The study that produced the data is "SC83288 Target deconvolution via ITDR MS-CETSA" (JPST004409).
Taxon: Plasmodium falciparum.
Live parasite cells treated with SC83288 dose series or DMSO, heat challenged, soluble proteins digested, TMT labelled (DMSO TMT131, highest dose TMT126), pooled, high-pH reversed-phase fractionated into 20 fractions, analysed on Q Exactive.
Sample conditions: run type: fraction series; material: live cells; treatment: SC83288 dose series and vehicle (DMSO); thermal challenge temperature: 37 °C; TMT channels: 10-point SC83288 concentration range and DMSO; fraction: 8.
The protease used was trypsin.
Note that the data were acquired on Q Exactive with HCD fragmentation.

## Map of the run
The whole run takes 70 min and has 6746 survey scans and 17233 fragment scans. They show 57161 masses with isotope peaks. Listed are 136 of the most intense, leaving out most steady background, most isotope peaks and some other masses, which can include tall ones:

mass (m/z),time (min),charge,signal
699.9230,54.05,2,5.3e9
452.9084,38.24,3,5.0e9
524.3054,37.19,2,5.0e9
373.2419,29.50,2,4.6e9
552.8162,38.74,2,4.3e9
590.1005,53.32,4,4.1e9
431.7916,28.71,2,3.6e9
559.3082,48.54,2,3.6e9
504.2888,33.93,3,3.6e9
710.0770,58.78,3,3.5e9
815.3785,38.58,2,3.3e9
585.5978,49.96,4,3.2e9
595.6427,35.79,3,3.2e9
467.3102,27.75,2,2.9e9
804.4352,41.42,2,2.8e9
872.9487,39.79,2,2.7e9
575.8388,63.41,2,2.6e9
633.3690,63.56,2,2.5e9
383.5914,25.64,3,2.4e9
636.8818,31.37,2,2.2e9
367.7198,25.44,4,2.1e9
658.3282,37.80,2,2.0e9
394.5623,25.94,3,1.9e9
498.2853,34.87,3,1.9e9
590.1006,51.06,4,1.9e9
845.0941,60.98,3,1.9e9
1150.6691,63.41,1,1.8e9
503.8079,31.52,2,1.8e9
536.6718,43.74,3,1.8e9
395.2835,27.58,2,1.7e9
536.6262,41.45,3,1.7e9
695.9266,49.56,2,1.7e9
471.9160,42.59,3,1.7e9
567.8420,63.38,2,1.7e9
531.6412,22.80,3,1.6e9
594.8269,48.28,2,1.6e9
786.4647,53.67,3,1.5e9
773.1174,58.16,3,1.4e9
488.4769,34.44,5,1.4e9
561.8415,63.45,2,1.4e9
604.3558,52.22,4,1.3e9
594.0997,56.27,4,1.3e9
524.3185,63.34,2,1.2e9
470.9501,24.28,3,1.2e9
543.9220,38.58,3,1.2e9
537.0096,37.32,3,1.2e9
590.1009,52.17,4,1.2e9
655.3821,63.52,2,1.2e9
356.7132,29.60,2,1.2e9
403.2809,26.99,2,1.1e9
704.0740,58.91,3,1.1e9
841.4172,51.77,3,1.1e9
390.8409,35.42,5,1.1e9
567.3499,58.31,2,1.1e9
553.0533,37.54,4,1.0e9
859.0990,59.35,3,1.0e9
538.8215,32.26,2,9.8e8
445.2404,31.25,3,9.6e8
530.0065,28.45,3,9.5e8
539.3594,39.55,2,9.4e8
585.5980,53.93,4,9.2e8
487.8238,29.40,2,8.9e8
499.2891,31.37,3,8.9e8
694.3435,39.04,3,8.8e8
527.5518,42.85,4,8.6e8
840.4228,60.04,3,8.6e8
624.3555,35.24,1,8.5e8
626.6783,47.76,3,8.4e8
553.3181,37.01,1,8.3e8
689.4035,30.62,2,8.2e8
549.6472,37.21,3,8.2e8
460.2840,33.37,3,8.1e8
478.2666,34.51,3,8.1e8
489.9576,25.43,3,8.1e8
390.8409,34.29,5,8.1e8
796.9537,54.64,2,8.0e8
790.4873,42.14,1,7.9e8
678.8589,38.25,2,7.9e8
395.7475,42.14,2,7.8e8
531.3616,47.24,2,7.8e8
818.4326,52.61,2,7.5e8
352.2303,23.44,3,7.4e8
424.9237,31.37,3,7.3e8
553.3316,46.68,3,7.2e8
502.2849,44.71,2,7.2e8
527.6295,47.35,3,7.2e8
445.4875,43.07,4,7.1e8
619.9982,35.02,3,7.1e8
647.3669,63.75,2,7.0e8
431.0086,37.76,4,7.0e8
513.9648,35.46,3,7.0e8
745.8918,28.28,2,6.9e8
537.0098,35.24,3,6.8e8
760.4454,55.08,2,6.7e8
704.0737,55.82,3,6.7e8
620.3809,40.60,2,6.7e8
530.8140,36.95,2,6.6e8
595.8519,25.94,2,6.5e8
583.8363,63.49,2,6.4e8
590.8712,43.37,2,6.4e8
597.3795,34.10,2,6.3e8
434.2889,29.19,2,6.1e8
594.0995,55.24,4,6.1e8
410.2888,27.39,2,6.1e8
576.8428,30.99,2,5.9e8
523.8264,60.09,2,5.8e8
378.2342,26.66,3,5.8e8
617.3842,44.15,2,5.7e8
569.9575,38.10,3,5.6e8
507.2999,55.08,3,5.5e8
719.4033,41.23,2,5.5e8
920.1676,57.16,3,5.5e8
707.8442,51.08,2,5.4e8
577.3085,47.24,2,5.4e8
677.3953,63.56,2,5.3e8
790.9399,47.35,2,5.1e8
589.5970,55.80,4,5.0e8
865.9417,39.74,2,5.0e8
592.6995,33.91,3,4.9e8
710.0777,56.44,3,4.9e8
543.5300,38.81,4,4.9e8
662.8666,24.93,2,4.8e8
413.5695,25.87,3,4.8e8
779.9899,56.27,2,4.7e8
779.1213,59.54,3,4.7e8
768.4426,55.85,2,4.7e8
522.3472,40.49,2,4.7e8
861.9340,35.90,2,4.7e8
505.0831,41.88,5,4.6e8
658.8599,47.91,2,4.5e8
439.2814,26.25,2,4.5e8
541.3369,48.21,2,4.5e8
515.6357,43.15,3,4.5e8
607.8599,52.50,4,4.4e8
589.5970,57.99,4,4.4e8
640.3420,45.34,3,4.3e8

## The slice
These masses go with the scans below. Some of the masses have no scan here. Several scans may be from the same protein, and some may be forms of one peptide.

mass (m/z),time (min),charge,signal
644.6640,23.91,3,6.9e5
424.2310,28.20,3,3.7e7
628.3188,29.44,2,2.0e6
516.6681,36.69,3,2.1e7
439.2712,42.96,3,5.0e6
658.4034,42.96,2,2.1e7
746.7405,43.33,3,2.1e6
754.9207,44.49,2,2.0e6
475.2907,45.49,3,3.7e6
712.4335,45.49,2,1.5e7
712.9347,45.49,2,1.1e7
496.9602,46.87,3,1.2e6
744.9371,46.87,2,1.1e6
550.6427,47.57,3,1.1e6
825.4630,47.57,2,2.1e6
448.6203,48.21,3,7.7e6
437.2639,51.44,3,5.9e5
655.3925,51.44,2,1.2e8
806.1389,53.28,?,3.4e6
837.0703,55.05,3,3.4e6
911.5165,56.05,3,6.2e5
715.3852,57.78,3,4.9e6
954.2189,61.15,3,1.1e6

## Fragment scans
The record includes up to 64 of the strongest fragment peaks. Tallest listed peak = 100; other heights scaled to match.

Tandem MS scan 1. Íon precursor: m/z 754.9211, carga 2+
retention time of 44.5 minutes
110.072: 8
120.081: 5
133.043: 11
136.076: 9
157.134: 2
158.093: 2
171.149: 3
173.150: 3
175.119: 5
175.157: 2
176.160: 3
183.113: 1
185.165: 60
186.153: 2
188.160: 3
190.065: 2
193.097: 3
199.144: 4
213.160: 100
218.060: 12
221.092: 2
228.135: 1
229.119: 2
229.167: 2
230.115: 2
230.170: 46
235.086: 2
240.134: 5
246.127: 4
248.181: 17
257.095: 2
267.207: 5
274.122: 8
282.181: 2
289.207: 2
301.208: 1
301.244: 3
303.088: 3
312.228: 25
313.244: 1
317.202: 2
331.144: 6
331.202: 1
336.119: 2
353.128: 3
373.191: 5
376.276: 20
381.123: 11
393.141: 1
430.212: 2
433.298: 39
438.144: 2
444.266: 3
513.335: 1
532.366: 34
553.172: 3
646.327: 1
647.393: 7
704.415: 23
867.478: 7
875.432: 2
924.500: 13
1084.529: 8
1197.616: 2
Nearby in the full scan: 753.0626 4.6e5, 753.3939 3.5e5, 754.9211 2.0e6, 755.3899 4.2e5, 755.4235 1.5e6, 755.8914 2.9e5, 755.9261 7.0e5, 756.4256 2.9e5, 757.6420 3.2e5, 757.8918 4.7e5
Sequences that fit:
- IVVIC[+57.0215]GYGDVGK[+229.1629]: 99%
Assigned peaks: y1 at 376.276; y2 at 433.298; y3 at 532.366; y4 at 647.393; y5 at 704.415; y6 at 867.478; y7 at 924.500; y8 at 1084.529; y9 at 1197.616; b2 at 213.160; b3 at 312.228; a2 at 185.165; int(VV-CO) at 171.149; int(C[+57.0215]G-CO) at 190.065; int(GY-CO) at 193.097; int(VV) at 199.144; int(C[+57.0215]G) at 218.060; int(GY) at 221.092; int(IC[+57.0215]-CO) at 246.127; int(IC[+57.0215]) at 274.122; int(IC[+57.0215]G) at 331.144; int(YGD) at 336.119; int(VIC[+57.0215]) at 373.191; int(C[+57.0215]GY) at 381.123; int(GYGD) at 393.141; int(VIC[+57.0215]G) at 430.212; int(C[+57.0215]GYG) at 438.144; Imm-C(cam) at 133.043; Imm-Y at 136.076; cleaved tag at 230.170

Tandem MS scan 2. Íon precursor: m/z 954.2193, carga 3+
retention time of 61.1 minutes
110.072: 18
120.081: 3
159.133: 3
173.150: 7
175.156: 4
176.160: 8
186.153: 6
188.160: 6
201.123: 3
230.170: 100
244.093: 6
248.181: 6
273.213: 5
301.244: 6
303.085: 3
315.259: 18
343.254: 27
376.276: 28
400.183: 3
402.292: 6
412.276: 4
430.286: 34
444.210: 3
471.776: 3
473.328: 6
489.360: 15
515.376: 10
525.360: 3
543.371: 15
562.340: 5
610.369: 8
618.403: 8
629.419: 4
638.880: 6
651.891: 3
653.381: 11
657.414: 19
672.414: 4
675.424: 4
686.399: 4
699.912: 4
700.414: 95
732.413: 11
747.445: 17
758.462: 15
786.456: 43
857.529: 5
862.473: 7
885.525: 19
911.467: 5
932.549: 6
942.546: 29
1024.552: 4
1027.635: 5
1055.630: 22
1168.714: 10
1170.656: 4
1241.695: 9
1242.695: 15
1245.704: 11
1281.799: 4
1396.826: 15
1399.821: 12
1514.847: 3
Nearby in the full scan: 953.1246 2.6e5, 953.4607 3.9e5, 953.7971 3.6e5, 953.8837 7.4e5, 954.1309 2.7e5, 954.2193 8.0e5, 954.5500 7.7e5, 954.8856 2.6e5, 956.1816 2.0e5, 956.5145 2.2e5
Sequences that fit:
- [+229.1629]-LSINEVGLLIDPM[+15.9949]K[+229.1629]DEELK[+229.1629] with an M+1 precursor: 99%
Assigned peaks: y1 at 376.276; y2 at 489.360; y3 at 618.403; y4 at 747.445; y5 at 862.473; y6++ at 610.369; y8++ at 732.413; b1 at 343.254; b2 at 430.286; b3 at 543.371; b4 at 657.414; b5 at 786.456; b6 at 885.525; b7 at 942.546; b8 at 1055.630; b9 at 1168.714; b10 at 1281.799; b11 at 1396.826; b18++ at 1242.695; y8-CH4SO at 1399.821; y8-CH4SO++ at 700.414; y9-CH4SO at 1514.847; b2-H2O at 412.276; b3-H2O at 525.360; a1 at 315.259; a2 at 402.292; a3 at 515.376; a4 at 629.419; a5 at 758.462; a6 at 857.529; a8 at 1027.635; prec-CH4SO+++ at 932.549; int(SI) at 201.123; int(NE) at 244.093; int(NEVG) at 400.183; int(SINE) at 444.210; cleaved tag at 230.170

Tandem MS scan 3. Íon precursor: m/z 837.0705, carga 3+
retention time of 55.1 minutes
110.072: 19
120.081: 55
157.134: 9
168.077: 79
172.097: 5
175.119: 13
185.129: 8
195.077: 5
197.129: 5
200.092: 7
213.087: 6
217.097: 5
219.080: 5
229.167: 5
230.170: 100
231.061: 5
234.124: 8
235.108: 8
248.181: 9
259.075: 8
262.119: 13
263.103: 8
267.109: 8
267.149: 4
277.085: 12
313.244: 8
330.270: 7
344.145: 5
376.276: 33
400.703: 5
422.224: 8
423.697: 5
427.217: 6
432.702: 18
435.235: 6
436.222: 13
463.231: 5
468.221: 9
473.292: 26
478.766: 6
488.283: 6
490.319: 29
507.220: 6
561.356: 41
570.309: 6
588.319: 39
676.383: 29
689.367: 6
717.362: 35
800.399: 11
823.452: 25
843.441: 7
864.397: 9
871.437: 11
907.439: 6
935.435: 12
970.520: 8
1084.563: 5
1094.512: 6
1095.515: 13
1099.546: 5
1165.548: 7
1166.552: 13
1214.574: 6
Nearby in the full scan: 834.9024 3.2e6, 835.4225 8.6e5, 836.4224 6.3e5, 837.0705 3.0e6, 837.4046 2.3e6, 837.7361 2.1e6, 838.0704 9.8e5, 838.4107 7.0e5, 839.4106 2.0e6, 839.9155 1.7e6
Sequences that fit:
- K[+229.1629]DDEM[+15.9949]ALDDFNFFDANK[+229.1629]: 99%
Assigned peaks: y1 at 376.276; y2 at 490.319; y3 at 561.356; y4 at 676.383; y5 at 823.452; y6 at 970.520; y7 at 1084.563; b2 at 473.292; b3 at 588.319; b4 at 717.362; b5 at 864.397; b5++ at 432.702; b6 at 935.435; b6++ at 468.221; b3-H2O at 570.309; b5-CH4SO at 800.399; b5-H2O++ at 423.697; b6-CH4SO at 871.437; b8-CH4SO at 1099.546; b9-CH4SO at 1214.574; a1 at 330.270; a4 at 689.367; a6 at 907.439; int(AL-CO) at 157.134; int(AL) at 185.129; int(M[+15.9949]A) at 219.080; int(DD) at 231.061; int(FN-CO) at 234.124; int(DF-CO) at 235.108; int(EM[+15.9949]-H2O) at 259.075; int(FN) at 262.119; int(DF) at 263.103; int(EM[+15.9949]) at 277.085; int(LDD) at 344.145; Imm-F at 120.081; cleaved tag at 230.170

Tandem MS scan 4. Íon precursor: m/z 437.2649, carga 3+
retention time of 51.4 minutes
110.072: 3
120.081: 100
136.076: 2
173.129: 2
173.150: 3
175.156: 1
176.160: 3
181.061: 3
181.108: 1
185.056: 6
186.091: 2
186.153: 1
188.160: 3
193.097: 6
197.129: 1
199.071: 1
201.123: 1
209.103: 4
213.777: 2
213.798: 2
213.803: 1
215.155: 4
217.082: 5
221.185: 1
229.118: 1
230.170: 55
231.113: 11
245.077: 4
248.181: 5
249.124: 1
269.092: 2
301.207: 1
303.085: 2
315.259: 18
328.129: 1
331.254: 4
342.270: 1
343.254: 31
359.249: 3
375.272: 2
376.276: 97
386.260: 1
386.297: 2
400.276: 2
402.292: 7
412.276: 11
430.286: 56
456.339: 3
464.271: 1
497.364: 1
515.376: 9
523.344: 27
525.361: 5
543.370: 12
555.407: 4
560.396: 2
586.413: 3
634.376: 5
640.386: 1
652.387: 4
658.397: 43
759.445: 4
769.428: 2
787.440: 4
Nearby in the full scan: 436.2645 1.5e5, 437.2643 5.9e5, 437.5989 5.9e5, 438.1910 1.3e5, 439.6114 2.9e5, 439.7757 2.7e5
Sequences that fit:
- [+229.1629]-ISLDEFK[+229.1629]: 99%
Assigned peaks: y1 at 376.276; y2 at 523.344; y3 at 652.387; b1 at 343.254; b2 at 430.286; b3 at 543.370; b4 at 658.397; b5 at 787.440; y1-NH3 at 359.249; y3-H2O at 634.376; b2-H2O at 412.276; b3-H2O at 525.361; b4-H2O at 640.386; b5-H2O at 769.428; a1 at 315.259; a2 at 402.292; a3 at 515.376; a5 at 759.445; int(SL-CO) at 173.129; int(SL) at 201.123; int(DE-CO) at 217.082; int(LD) at 229.118; int(DE) at 245.077; Imm-F at 120.081; cleaved tag at 230.170

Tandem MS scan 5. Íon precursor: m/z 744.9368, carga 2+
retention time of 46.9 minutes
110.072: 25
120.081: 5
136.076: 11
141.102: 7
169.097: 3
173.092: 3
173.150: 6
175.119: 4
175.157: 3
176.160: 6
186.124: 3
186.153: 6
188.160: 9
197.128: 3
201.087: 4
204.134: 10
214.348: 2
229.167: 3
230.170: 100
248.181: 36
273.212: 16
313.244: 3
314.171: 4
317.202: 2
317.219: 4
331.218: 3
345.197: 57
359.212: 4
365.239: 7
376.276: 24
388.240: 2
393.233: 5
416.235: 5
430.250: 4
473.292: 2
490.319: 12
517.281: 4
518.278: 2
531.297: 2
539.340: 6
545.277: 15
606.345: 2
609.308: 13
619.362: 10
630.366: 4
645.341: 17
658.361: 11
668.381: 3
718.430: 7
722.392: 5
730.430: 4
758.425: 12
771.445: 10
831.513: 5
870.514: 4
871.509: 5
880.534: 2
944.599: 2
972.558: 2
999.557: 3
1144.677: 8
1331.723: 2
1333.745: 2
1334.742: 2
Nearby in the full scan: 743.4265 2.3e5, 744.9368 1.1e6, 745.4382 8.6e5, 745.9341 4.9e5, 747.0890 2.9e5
Sequences that fit:
- [+229.1629]-N[+0.9840]AEILVENK[+229.1629]: 99%
Assigned peaks: y1 at 376.276; y2 at 490.319; y3 at 619.362; y4 at 718.430; y5 at 831.513; y6 at 944.599; y8 at 1144.677; b1 at 345.197; b2 at 416.235; b3 at 545.277; b4 at 658.361; b5 at 771.445; b6 at 870.514; b7 at 999.557; y2-NH3 at 473.292; a1 at 317.202; a2 at 388.240; a3 at 517.281; a4 at 630.366; int(AEI) at 314.171; cleaved tag at 230.170

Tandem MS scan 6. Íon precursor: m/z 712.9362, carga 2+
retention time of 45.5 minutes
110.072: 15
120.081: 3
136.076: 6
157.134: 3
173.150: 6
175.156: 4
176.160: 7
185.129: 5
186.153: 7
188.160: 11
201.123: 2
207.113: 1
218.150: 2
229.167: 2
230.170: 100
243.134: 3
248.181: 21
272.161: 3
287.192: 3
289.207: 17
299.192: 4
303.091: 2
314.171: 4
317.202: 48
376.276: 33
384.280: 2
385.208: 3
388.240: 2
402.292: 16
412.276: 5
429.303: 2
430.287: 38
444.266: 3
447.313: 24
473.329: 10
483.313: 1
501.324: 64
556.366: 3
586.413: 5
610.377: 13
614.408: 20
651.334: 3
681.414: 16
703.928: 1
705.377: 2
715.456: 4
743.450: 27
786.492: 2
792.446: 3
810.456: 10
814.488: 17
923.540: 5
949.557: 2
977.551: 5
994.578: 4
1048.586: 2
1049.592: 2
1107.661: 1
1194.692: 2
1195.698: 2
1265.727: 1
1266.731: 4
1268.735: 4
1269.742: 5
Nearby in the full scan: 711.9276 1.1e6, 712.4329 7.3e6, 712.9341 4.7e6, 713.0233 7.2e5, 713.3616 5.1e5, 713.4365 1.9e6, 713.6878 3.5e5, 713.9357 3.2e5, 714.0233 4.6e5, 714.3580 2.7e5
Sequences that fit:
- [+229.1629]-SLAIEAYAK[+229.1629] with an M+1 precursor: 99%
Assigned peaks: y1 at 376.276; y2 at 447.313; y3 at 610.377; y4 at 681.414; y5 at 810.456; y6 at 923.540; y7 at 994.578; y8 at 1107.661; b1 at 317.202; b2 at 430.287; b3 at 501.324; b4 at 614.408; b5 at 743.450; b6 at 814.488; b7 at 977.551; b8 at 1048.586; y2-H2O at 429.303; y5-H2O at 792.446; b2-H2O at 412.276; b3-H2O at 483.313; a1 at 289.207; a2 at 402.292; a3 at 473.329; a4 at 586.413; a5 at 715.456; a6 at 786.492; a7 at 949.557; int(LA-CO) at 157.134; int(LA) at 185.129; int(IE) at 243.134; int(AIE) at 314.171; int(AIEA) at 385.208; Imm-Y at 136.076; cleaved tag at 230.170; b8 iso1 at 1049.592

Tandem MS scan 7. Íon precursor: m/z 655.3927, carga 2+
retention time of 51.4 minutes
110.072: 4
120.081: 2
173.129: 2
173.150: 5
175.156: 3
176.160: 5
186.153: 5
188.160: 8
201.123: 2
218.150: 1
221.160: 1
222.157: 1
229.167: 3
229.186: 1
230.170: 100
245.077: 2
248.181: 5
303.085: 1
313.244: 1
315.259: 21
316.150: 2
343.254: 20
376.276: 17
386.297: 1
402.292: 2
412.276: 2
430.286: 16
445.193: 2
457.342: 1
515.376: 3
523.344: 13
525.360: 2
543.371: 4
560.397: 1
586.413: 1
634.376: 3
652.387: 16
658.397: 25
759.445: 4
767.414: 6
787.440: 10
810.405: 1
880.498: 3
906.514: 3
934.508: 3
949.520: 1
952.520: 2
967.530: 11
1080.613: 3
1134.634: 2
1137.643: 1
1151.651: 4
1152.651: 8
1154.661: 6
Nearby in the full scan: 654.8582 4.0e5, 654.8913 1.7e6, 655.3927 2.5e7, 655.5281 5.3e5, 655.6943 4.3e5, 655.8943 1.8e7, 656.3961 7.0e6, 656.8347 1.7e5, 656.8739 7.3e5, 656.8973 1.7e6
The same neutral mass as scan 4, at another charge and at about the same time. The peaks in common include scan 4's b1, b2, b3, b4, b5, y1, y2 and y3.
Sequences that fit:
- [+229.1629]-ISLDEFK[+229.1629]: 99%
Assigned peaks: y1 at 376.276; y2 at 523.344; y3 at 652.387; y4 at 767.414; y5 at 880.498; y6 at 967.530; b1 at 343.254; b2 at 430.286; b3 at 543.371; b4 at 658.397; b5 at 787.440; b6 at 934.508; y3-H2O at 634.376; y6-H2O at 949.520; b2-H2O at 412.276; b3-H2O at 525.360; a1 at 315.259; a2 at 402.292; a3 at 515.376; a5 at 759.445; a6 at 906.514; int(SL-CO) at 173.129; int(SL) at 201.123; int(DE) at 245.077; int(SLD) at 316.150; int(SLDE) at 445.193; Imm-F at 120.081; cleaved tag at 230.170

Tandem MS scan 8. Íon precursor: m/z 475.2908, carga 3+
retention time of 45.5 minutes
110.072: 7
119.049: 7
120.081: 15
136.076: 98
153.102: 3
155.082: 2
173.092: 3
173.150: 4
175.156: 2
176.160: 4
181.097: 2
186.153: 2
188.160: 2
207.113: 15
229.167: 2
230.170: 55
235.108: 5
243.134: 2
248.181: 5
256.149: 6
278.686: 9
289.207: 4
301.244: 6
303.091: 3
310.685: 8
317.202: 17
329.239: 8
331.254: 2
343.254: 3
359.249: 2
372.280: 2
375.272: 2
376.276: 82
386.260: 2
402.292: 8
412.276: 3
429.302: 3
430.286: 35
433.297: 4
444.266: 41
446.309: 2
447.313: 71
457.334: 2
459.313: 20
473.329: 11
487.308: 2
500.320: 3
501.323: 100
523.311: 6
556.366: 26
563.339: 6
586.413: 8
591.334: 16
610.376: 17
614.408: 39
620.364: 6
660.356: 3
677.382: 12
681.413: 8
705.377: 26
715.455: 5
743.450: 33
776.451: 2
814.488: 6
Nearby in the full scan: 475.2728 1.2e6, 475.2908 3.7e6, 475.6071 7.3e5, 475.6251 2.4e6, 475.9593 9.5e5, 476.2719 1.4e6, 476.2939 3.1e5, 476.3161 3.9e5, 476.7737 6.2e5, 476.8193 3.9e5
Sequences that fit:
- [+229.1629]-SLAIEAYAK[+229.1629]: 99%
Assigned peaks: y1 at 376.276; y2 at 447.313; y3 at 610.376; y4 at 681.413; b1 at 317.202; b2 at 430.286; b3 at 501.323; b4 at 614.408; b5 at 743.450; b6 at 814.488; y1-NH3 at 359.249; y2-H2O at 429.302; b2-H2O at 412.276; a1 at 289.207; a2 at 402.292; a3 at 473.329; a4 at 586.413; a5 at 715.455; int(AY-CO) at 207.113; int(AY) at 235.108; int(IE) at 243.134; Imm-Y at 136.076; cleaved tag at 230.170

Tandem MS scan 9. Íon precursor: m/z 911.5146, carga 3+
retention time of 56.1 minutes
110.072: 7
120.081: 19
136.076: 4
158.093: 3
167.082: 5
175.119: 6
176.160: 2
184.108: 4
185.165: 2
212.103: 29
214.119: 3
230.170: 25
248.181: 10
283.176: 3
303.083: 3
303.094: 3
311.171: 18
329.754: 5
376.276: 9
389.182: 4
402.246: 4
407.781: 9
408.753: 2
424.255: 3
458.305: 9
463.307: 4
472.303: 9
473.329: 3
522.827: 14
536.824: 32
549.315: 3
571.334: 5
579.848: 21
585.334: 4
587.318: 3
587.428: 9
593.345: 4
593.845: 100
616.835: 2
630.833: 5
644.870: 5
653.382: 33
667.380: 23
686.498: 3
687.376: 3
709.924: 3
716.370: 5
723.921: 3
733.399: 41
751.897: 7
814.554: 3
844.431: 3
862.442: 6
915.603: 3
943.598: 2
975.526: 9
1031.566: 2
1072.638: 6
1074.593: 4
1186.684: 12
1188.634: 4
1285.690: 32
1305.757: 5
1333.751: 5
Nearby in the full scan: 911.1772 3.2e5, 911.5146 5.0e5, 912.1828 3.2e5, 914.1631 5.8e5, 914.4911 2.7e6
Sequences that fit:
- [+229.1629]-K[+229.1629]VQEENFIPNVIEPSFGIGR with an M+1 precursor: 99%
Assigned peaks: y1 at 175.119; y4 at 402.246; y5 at 549.315; y7 at 733.399; y8 at 862.442; y9 at 975.526; y10 at 1074.593; y11 at 1188.634; y12 at 1285.690; b1 at 587.428; b2 at 686.498; b3 at 814.554; b3++ at 407.781; b4 at 943.598; b4++ at 472.303; b5 at 1072.638; b5++ at 536.824; b6 at 1186.684; b6++ at 593.845; b7 at 1333.751; b7++ at 667.380; b8++ at 723.921; y1-NH3 at 158.093; y7-NH3 at 716.370; y8-H2O at 844.431; b6-NH3++ at 585.334; a4 at 915.603; a7 at 1305.757; int(PN-CO) at 184.108; int(PN) at 212.103; int(NV) at 214.119; int(PNV) at 311.171; int(PSFG) at 389.182; int(IPNV) at 424.255; Imm-F at 120.081; cleaved tag at 230.170

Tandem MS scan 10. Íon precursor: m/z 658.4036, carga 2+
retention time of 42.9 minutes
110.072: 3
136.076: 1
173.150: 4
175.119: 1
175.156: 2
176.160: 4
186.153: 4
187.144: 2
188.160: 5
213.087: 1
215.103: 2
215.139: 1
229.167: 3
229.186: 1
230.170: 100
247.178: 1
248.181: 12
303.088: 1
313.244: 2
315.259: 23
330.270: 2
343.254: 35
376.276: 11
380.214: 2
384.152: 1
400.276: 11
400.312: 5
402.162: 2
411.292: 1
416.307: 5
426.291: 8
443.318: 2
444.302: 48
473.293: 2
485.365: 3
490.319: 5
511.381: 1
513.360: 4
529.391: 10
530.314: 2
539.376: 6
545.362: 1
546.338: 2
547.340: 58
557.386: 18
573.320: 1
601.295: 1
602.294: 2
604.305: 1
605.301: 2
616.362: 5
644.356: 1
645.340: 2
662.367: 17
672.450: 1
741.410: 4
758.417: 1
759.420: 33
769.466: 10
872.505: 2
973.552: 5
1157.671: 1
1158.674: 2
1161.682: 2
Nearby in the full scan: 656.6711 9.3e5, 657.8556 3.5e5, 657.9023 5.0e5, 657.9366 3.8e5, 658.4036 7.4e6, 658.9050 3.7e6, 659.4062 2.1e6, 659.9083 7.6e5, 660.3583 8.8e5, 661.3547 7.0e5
Sequences that fit:
- [+229.1629]-ITLPN[+0.9840]GNK[+229.1629]: 99%
Assigned peaks: y1 at 376.276; y2 at 490.319; y3 at 547.340; y4 at 662.367; y5 at 759.420; y5++ at 380.214; y6 at 872.505; y7 at 973.552; b1 at 343.254; b2 at 444.302; b3 at 557.386; b5 at 769.466; y2-NH3 at 473.293; y3-NH3 at 530.314; y4-H2O at 644.356; y4-NH3 at 645.340; b2-H2O at 426.291; b3-H2O at 539.376; a1 at 315.259; a2 at 416.307; a3 at 529.391; int(TL-CO) at 187.144; int(PN[+0.9840]) at 213.087; int(TL) at 215.139; int(PN[+0.9840]GN) at 384.152; cleaved tag at 230.170

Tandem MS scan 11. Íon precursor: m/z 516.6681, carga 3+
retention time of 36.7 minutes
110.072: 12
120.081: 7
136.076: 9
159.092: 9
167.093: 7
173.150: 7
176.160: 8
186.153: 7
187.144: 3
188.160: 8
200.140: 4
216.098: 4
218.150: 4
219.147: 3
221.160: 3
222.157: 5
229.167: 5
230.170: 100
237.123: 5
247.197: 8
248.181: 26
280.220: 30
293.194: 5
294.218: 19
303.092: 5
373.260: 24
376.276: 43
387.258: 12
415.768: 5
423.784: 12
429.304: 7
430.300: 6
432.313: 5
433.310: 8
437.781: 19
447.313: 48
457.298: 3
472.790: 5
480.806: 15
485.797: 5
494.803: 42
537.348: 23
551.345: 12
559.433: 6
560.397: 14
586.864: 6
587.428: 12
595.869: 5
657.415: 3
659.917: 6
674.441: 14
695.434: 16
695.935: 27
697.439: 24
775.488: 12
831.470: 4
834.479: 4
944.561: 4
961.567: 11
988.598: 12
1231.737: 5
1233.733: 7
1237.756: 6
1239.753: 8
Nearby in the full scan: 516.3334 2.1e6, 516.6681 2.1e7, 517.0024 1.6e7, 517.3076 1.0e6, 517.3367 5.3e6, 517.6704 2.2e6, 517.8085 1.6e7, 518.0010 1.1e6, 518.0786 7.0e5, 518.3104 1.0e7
Sequences that fit:
- [+229.1629]-K[+229.1629]WTNIAK[+229.1629]: 99%
Assigned peaks: y1 at 376.276; y2 at 447.313; y3 at 560.397; y4 at 674.441; y5 at 775.488; y6 at 961.567; b1 at 587.428; b1++ at 294.218; b2++ at 387.258; b3++ at 437.781; b4 at 988.598; b4++ at 494.803; b5++ at 551.345; b6++ at 586.864; y2-H2O at 429.304; y4-NH3 at 657.415; b4-H2O++ at 485.797; a1 at 559.433; Imm-W at 159.092; cleaved tag at 230.170

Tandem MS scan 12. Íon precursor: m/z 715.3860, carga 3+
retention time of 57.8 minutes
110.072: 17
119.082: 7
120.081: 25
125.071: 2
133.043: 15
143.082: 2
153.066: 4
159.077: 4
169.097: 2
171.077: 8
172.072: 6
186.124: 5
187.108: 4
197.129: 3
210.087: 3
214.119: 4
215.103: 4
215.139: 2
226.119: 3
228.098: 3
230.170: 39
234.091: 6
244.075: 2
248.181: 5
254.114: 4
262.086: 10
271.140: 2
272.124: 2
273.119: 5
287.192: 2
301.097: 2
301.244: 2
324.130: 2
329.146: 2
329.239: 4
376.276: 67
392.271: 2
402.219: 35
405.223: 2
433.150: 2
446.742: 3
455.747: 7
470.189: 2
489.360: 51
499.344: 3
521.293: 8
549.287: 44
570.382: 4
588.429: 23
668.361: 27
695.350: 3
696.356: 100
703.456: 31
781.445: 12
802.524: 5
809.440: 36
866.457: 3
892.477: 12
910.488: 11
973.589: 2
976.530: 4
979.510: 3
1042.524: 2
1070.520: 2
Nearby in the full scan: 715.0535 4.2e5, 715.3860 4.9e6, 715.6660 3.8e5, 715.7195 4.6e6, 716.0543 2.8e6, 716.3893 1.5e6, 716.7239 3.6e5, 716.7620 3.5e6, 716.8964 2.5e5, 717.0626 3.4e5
Sequences that fit:
- [+229.1629]-GDFFITC[+57.0215]TGNVDVIK[+229.1629]: 99%
Assigned peaks: y1 at 376.276; y2 at 489.360; y3 at 588.429; y4 at 703.456; y5 at 802.524; y7 at 973.589; y10++ at 668.361; b1 at 287.192; b2 at 402.219; b3 at 549.287; b4 at 696.356; b5 at 809.440; b6 at 910.488; b7 at 1070.520; b6-H2O at 892.477; a3 at 521.293; a5 at 781.445; a7 at 1042.524; int(TG) at 159.077; int(GN) at 172.072; int(NV-CO) at 186.124; int(VD-CO) at 187.108; int(IT-H2O) at 197.129; int(NV) at 214.119; int(VD) at 215.103; int(IT) at 215.139; int(TC[+57.0215]-CO) at 234.091; int(TC[+57.0215]-H2O) at 244.075; int(TC[+57.0215]) at 262.086; int(GNV) at 271.140; int(TGN) at 273.119; int(NVD) at 329.146; int(C[+57.0215]TGN) at 433.150; Imm-F at 120.081; Imm-C(cam) at 133.043; cleaved tag at 230.170

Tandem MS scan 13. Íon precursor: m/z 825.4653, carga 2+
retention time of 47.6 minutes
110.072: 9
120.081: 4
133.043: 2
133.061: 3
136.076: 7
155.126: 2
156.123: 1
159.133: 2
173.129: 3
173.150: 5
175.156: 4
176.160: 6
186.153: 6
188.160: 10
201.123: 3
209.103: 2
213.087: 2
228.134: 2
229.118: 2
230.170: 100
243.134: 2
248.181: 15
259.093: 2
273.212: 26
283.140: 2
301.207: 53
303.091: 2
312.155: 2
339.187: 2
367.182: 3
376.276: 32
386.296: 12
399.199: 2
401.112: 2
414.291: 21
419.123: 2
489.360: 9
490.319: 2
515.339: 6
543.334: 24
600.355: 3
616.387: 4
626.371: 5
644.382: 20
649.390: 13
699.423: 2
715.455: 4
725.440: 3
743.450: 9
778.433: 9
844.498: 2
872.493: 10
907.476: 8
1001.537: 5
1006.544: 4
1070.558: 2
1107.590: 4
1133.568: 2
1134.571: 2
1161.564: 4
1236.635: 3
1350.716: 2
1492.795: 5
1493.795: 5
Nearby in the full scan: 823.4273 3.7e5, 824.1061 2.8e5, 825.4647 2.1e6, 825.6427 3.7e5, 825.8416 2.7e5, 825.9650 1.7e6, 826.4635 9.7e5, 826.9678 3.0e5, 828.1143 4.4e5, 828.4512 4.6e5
Sequences that fit:
- [+229.1629]-AIETVEEC[+57.0215]LK[+229.1629]: 99%
Assigned peaks: y1 at 376.276; y2 at 489.360; y3 at 649.390; y4 at 778.433; y5 at 907.476; y6 at 1006.544; y7 at 1107.590; y8 at 1236.635; b1 at 301.207; b2 at 414.291; b3 at 543.334; b4 at 644.382; b5 at 743.450; b6 at 872.493; b7 at 1001.537; b8 at 1161.564; b4-H2O at 626.371; b5-H2O at 725.440; a1 at 273.212; a2 at 386.296; a3 at 515.339; a4 at 616.387; a5 at 715.455; a6 at 844.498; a8 at 1133.568; int(TV-CO) at 173.129; int(TV) at 201.123; int(VE) at 229.118; int(IE) at 243.134; int(EE) at 259.093; int(EEC[+57.0215]-H2O) at 401.112; int(EEC[+57.0215]) at 419.123; Imm-C(cam) at 133.043; cleaved tag at 230.170; a8 iso1 at 1134.571

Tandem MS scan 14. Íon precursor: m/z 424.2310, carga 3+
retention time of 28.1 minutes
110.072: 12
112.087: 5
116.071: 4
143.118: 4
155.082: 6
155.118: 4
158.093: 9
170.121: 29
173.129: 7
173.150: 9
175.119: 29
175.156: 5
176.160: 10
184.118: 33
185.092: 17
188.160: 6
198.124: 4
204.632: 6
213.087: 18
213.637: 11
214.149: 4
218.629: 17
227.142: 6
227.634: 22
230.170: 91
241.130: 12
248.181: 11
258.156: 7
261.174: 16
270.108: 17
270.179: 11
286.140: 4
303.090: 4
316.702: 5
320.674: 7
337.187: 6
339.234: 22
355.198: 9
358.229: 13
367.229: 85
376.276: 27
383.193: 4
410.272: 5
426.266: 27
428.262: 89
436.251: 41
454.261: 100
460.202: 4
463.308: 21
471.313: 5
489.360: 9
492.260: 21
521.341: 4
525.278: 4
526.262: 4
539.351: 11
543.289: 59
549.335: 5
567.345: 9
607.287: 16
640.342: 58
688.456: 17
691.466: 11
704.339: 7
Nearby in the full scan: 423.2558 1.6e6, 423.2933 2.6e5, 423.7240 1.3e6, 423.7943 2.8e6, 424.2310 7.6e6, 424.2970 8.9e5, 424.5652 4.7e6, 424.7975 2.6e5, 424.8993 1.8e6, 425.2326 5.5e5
Sequences that fit:
- [+229.1629]-HSLPDGLM[+15.9949]R: 99%
Assigned peaks: y1 at 175.119; y4 at 492.260; y5 at 607.287; y6 at 704.339; b1 at 367.229; b1++ at 184.118; b2 at 454.261; b2++ at 227.634; b3 at 567.345; y1-NH3 at 158.093; y2-CH4SO at 258.156; y4-CH4SO at 428.262; y5-CH4SO at 543.289; y6-CH4SO at 640.342; b2-H2O at 436.251; b2-H2O++ at 218.629; b3-H2O at 549.335; a1 at 339.234; a2 at 426.266; a3 at 539.351; int(PD-CO) at 185.092; int(PD) at 213.087; int(PDG) at 270.108; int(DGL) at 286.140; int(LPDG) at 383.193; Imm-H at 110.072; Imm-R-NH3 at 112.087; cleaved tag at 230.170

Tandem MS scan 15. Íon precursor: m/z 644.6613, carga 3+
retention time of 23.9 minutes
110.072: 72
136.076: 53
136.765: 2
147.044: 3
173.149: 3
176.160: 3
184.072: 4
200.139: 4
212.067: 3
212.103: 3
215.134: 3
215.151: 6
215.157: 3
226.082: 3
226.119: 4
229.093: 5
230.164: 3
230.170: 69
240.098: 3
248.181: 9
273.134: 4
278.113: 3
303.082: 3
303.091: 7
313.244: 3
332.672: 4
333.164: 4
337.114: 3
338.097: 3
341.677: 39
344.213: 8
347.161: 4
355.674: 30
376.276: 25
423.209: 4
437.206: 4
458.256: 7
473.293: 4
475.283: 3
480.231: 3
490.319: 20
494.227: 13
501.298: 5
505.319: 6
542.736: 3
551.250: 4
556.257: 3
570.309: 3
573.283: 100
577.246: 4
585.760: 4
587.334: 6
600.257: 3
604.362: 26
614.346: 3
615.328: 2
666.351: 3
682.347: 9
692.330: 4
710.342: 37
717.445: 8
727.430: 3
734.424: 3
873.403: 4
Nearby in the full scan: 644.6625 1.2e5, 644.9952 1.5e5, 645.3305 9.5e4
Sequences that fit:
- [+229.1629]-NNDHYNNNLNNK[+229.1629]: 99%
Assigned peaks: y1 at 376.276; y2 at 490.319; y3 at 604.362; y4 at 717.445; b1 at 344.213; b2 at 458.256; b3 at 573.283; b4 at 710.342; b4++ at 355.674; b5 at 873.403; b5++ at 437.206; b6++ at 494.227; b7++ at 551.250; y2-NH3 at 473.293; y3-NH3 at 587.334; b3-NH3 at 556.257; b4-H2O at 692.330; b4-NH3++ at 347.161; b7-NH3++ at 542.736; a4 at 682.347; int(NN) at 229.093; int(YN) at 278.113; Imm-H at 110.072; Imm-Y at 136.076; cleaved tag at 230.170

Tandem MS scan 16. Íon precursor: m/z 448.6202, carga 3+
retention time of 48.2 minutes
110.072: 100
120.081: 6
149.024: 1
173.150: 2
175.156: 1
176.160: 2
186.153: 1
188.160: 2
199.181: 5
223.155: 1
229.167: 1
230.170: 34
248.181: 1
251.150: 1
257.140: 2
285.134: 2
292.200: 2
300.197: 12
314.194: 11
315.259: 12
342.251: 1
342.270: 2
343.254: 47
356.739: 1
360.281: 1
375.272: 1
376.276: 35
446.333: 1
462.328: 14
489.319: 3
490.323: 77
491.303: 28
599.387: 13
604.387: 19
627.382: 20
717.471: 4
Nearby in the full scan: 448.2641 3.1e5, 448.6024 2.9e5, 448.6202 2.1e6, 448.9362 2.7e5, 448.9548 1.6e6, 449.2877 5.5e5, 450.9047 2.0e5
Sequences that fit:
- [+229.1629]-LFHLIDK[+229.1629]: 90%
- [+229.1629]-IFHLIDK[+229.1629]: 10%
The I/L forms fit the peaks equally well.
Assigned peaks for the first candidate: y1 at 376.276; y2 at 491.303; y3 at 604.387; y4 at 717.471; b1 at 343.254; b2 at 490.323; b3 at 627.382; b3++ at 314.194; a1 at 315.259; a2 at 462.328; a3 at 599.387; int(HL-CO) at 223.155; int(HL) at 251.150; int(FH-CO) at 257.140; int(FH) at 285.134; Imm-H at 110.072; Imm-F at 120.081; cleaved tag at 230.170

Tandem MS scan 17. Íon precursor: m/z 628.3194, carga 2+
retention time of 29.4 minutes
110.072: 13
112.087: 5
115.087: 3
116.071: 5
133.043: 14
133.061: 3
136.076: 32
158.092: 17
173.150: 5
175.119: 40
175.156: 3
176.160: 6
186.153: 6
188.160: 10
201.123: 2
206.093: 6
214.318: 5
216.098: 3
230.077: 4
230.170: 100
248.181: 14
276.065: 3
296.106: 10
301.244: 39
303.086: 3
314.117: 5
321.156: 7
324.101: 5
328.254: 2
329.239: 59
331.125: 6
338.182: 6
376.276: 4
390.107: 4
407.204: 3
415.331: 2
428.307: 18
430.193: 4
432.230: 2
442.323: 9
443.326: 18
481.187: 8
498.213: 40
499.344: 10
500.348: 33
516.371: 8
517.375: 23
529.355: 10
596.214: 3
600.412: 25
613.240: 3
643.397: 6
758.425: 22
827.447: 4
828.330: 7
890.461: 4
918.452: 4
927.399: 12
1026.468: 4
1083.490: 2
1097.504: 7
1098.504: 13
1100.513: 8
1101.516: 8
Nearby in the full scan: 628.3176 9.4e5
Sequences that fit:
- [+229.1629]-VVTNDC[+57.0215]YR: 99%
Assigned peaks: y1 at 175.119; y2 at 338.182; y3 at 498.213; y4 at 613.240; y6 at 828.330; y7 at 927.399; b1 at 329.239; b2 at 428.307; b3 at 529.355; b4 at 643.397; b5 at 758.425; b6 at 918.452; y1-NH3 at 158.092; y2-NH3 at 321.156; y3-NH3 at 481.187; y4-NH3 at 596.214; a1 at 301.244; a6 at 890.461; int(VT) at 201.123; int(TN) at 216.098; int(ND) at 230.077; int(DC[+57.0215]) at 276.065; int(C[+57.0215]Y-CO) at 296.106; int(C[+57.0215]Y) at 324.101; int(TND) at 331.125; int(NDC[+57.0215]) at 390.107; int(VTND) at 430.193; Imm-R-NH3 at 112.087; Imm-C(cam) at 133.043; Imm-Y at 136.076; cleaved tag at 230.170

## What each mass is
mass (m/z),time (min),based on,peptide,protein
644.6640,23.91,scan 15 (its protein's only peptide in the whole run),[+229.1629]-NNDHYNNNLNNK[+229.1629],acetate--CoA ligase (C6KTB4) (rests on one peptide)
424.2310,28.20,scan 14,[+229.1629]-HSLPDGLM[+15.9949]R,PFE1050w
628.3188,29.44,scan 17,[+229.1629]-VVTNDC[+57.0215]YR,glycine--tRNA ligase (Q8ILP6)
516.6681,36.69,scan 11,[+229.1629]-K[+229.1629]WTNIAK[+229.1629],PFE1050w
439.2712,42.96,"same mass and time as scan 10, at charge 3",[+229.1629]-ITLPN[+0.9840]GNK[+229.1629],PFE1050w
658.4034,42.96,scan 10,[+229.1629]-ITLPN[+0.9840]GNK[+229.1629],PFE1050w
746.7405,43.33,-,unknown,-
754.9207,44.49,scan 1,IVVIC[+57.0215]GYGDVGK[+229.1629],PFE1050w
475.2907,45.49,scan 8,[+229.1629]-SLAIEAYAK[+229.1629],CCT-beta (O97247)
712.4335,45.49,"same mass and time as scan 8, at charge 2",[+229.1629]-SLAIEAYAK[+229.1629],CCT-beta (O97247)
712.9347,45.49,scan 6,[+229.1629]-SLAIEAYAK[+229.1629] with an M+1 precursor,CCT-beta (O97247)
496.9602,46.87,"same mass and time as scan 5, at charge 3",[+229.1629]-N[+0.9840]AEILVENK[+229.1629],CCT-beta (O97247)
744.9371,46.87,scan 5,[+229.1629]-N[+0.9840]AEILVENK[+229.1629],CCT-beta (O97247)
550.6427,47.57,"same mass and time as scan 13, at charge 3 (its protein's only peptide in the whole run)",[+229.1629]-AIETVEEC[+57.0215]LK[+229.1629],LytB (rests on one peptide)
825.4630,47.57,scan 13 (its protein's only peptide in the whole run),[+229.1629]-AIETVEEC[+57.0215]LK[+229.1629],LytB (rests on one peptide)
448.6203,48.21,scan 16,[+229.1629]-LFHLIDK[+229.1629],ERC
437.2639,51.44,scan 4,[+229.1629]-ISLDEFK[+229.1629],ERC
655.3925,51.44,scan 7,[+229.1629]-ISLDEFK[+229.1629],ERC
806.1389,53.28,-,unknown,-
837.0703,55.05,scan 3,K[+229.1629]DDEM[+15.9949]ALDDFNFFDANK[+229.1629],ERC
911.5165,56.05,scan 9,[+229.1629]-K[+229.1629]VQEENFIPNVIEPSFGIGR with an M+1 precursor,glycine--tRNA ligase (Q8ILP6)
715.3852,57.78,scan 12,[+229.1629]-GDFFITC[+57.0215]TGNVDVIK[+229.1629],PFE1050w
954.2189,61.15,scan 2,[+229.1629]-LSINEVGLLIDPM[+15.9949]K[+229.1629]DEELK[+229.1629] with an M+1 precursor,ERC

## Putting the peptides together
- Scans 1, 10, 11, 12 and 14: 5 peptides of Adenosylhomocysteinase (PFE1050w, P50250). These scans cover residues 186-192, 241-249, 259-270, 313-327 and 373-380 of its 479 residues.
- Scans 2, 3, 4, 7 and 16: 4 peptides of Endoplasmic reticulum-resident calcium binding protein (ERC, Q8IIR7). These scans cover residues 67-73, 155-173, 192-198 and 210-226 of its 343 residues.
- Scans 5, 6 and 8: 2 peptides of CCT-beta (PF3D7_0306800, O97247). These scans cover residues 114-122 and 435-443 of its 533 residues.
- Scans 9 and 17: 2 peptides of glycine--tRNA ligase (PF3D7_1420400, Q8ILP6). These scans cover residues 249-256 and 719-738 of its 889 residues.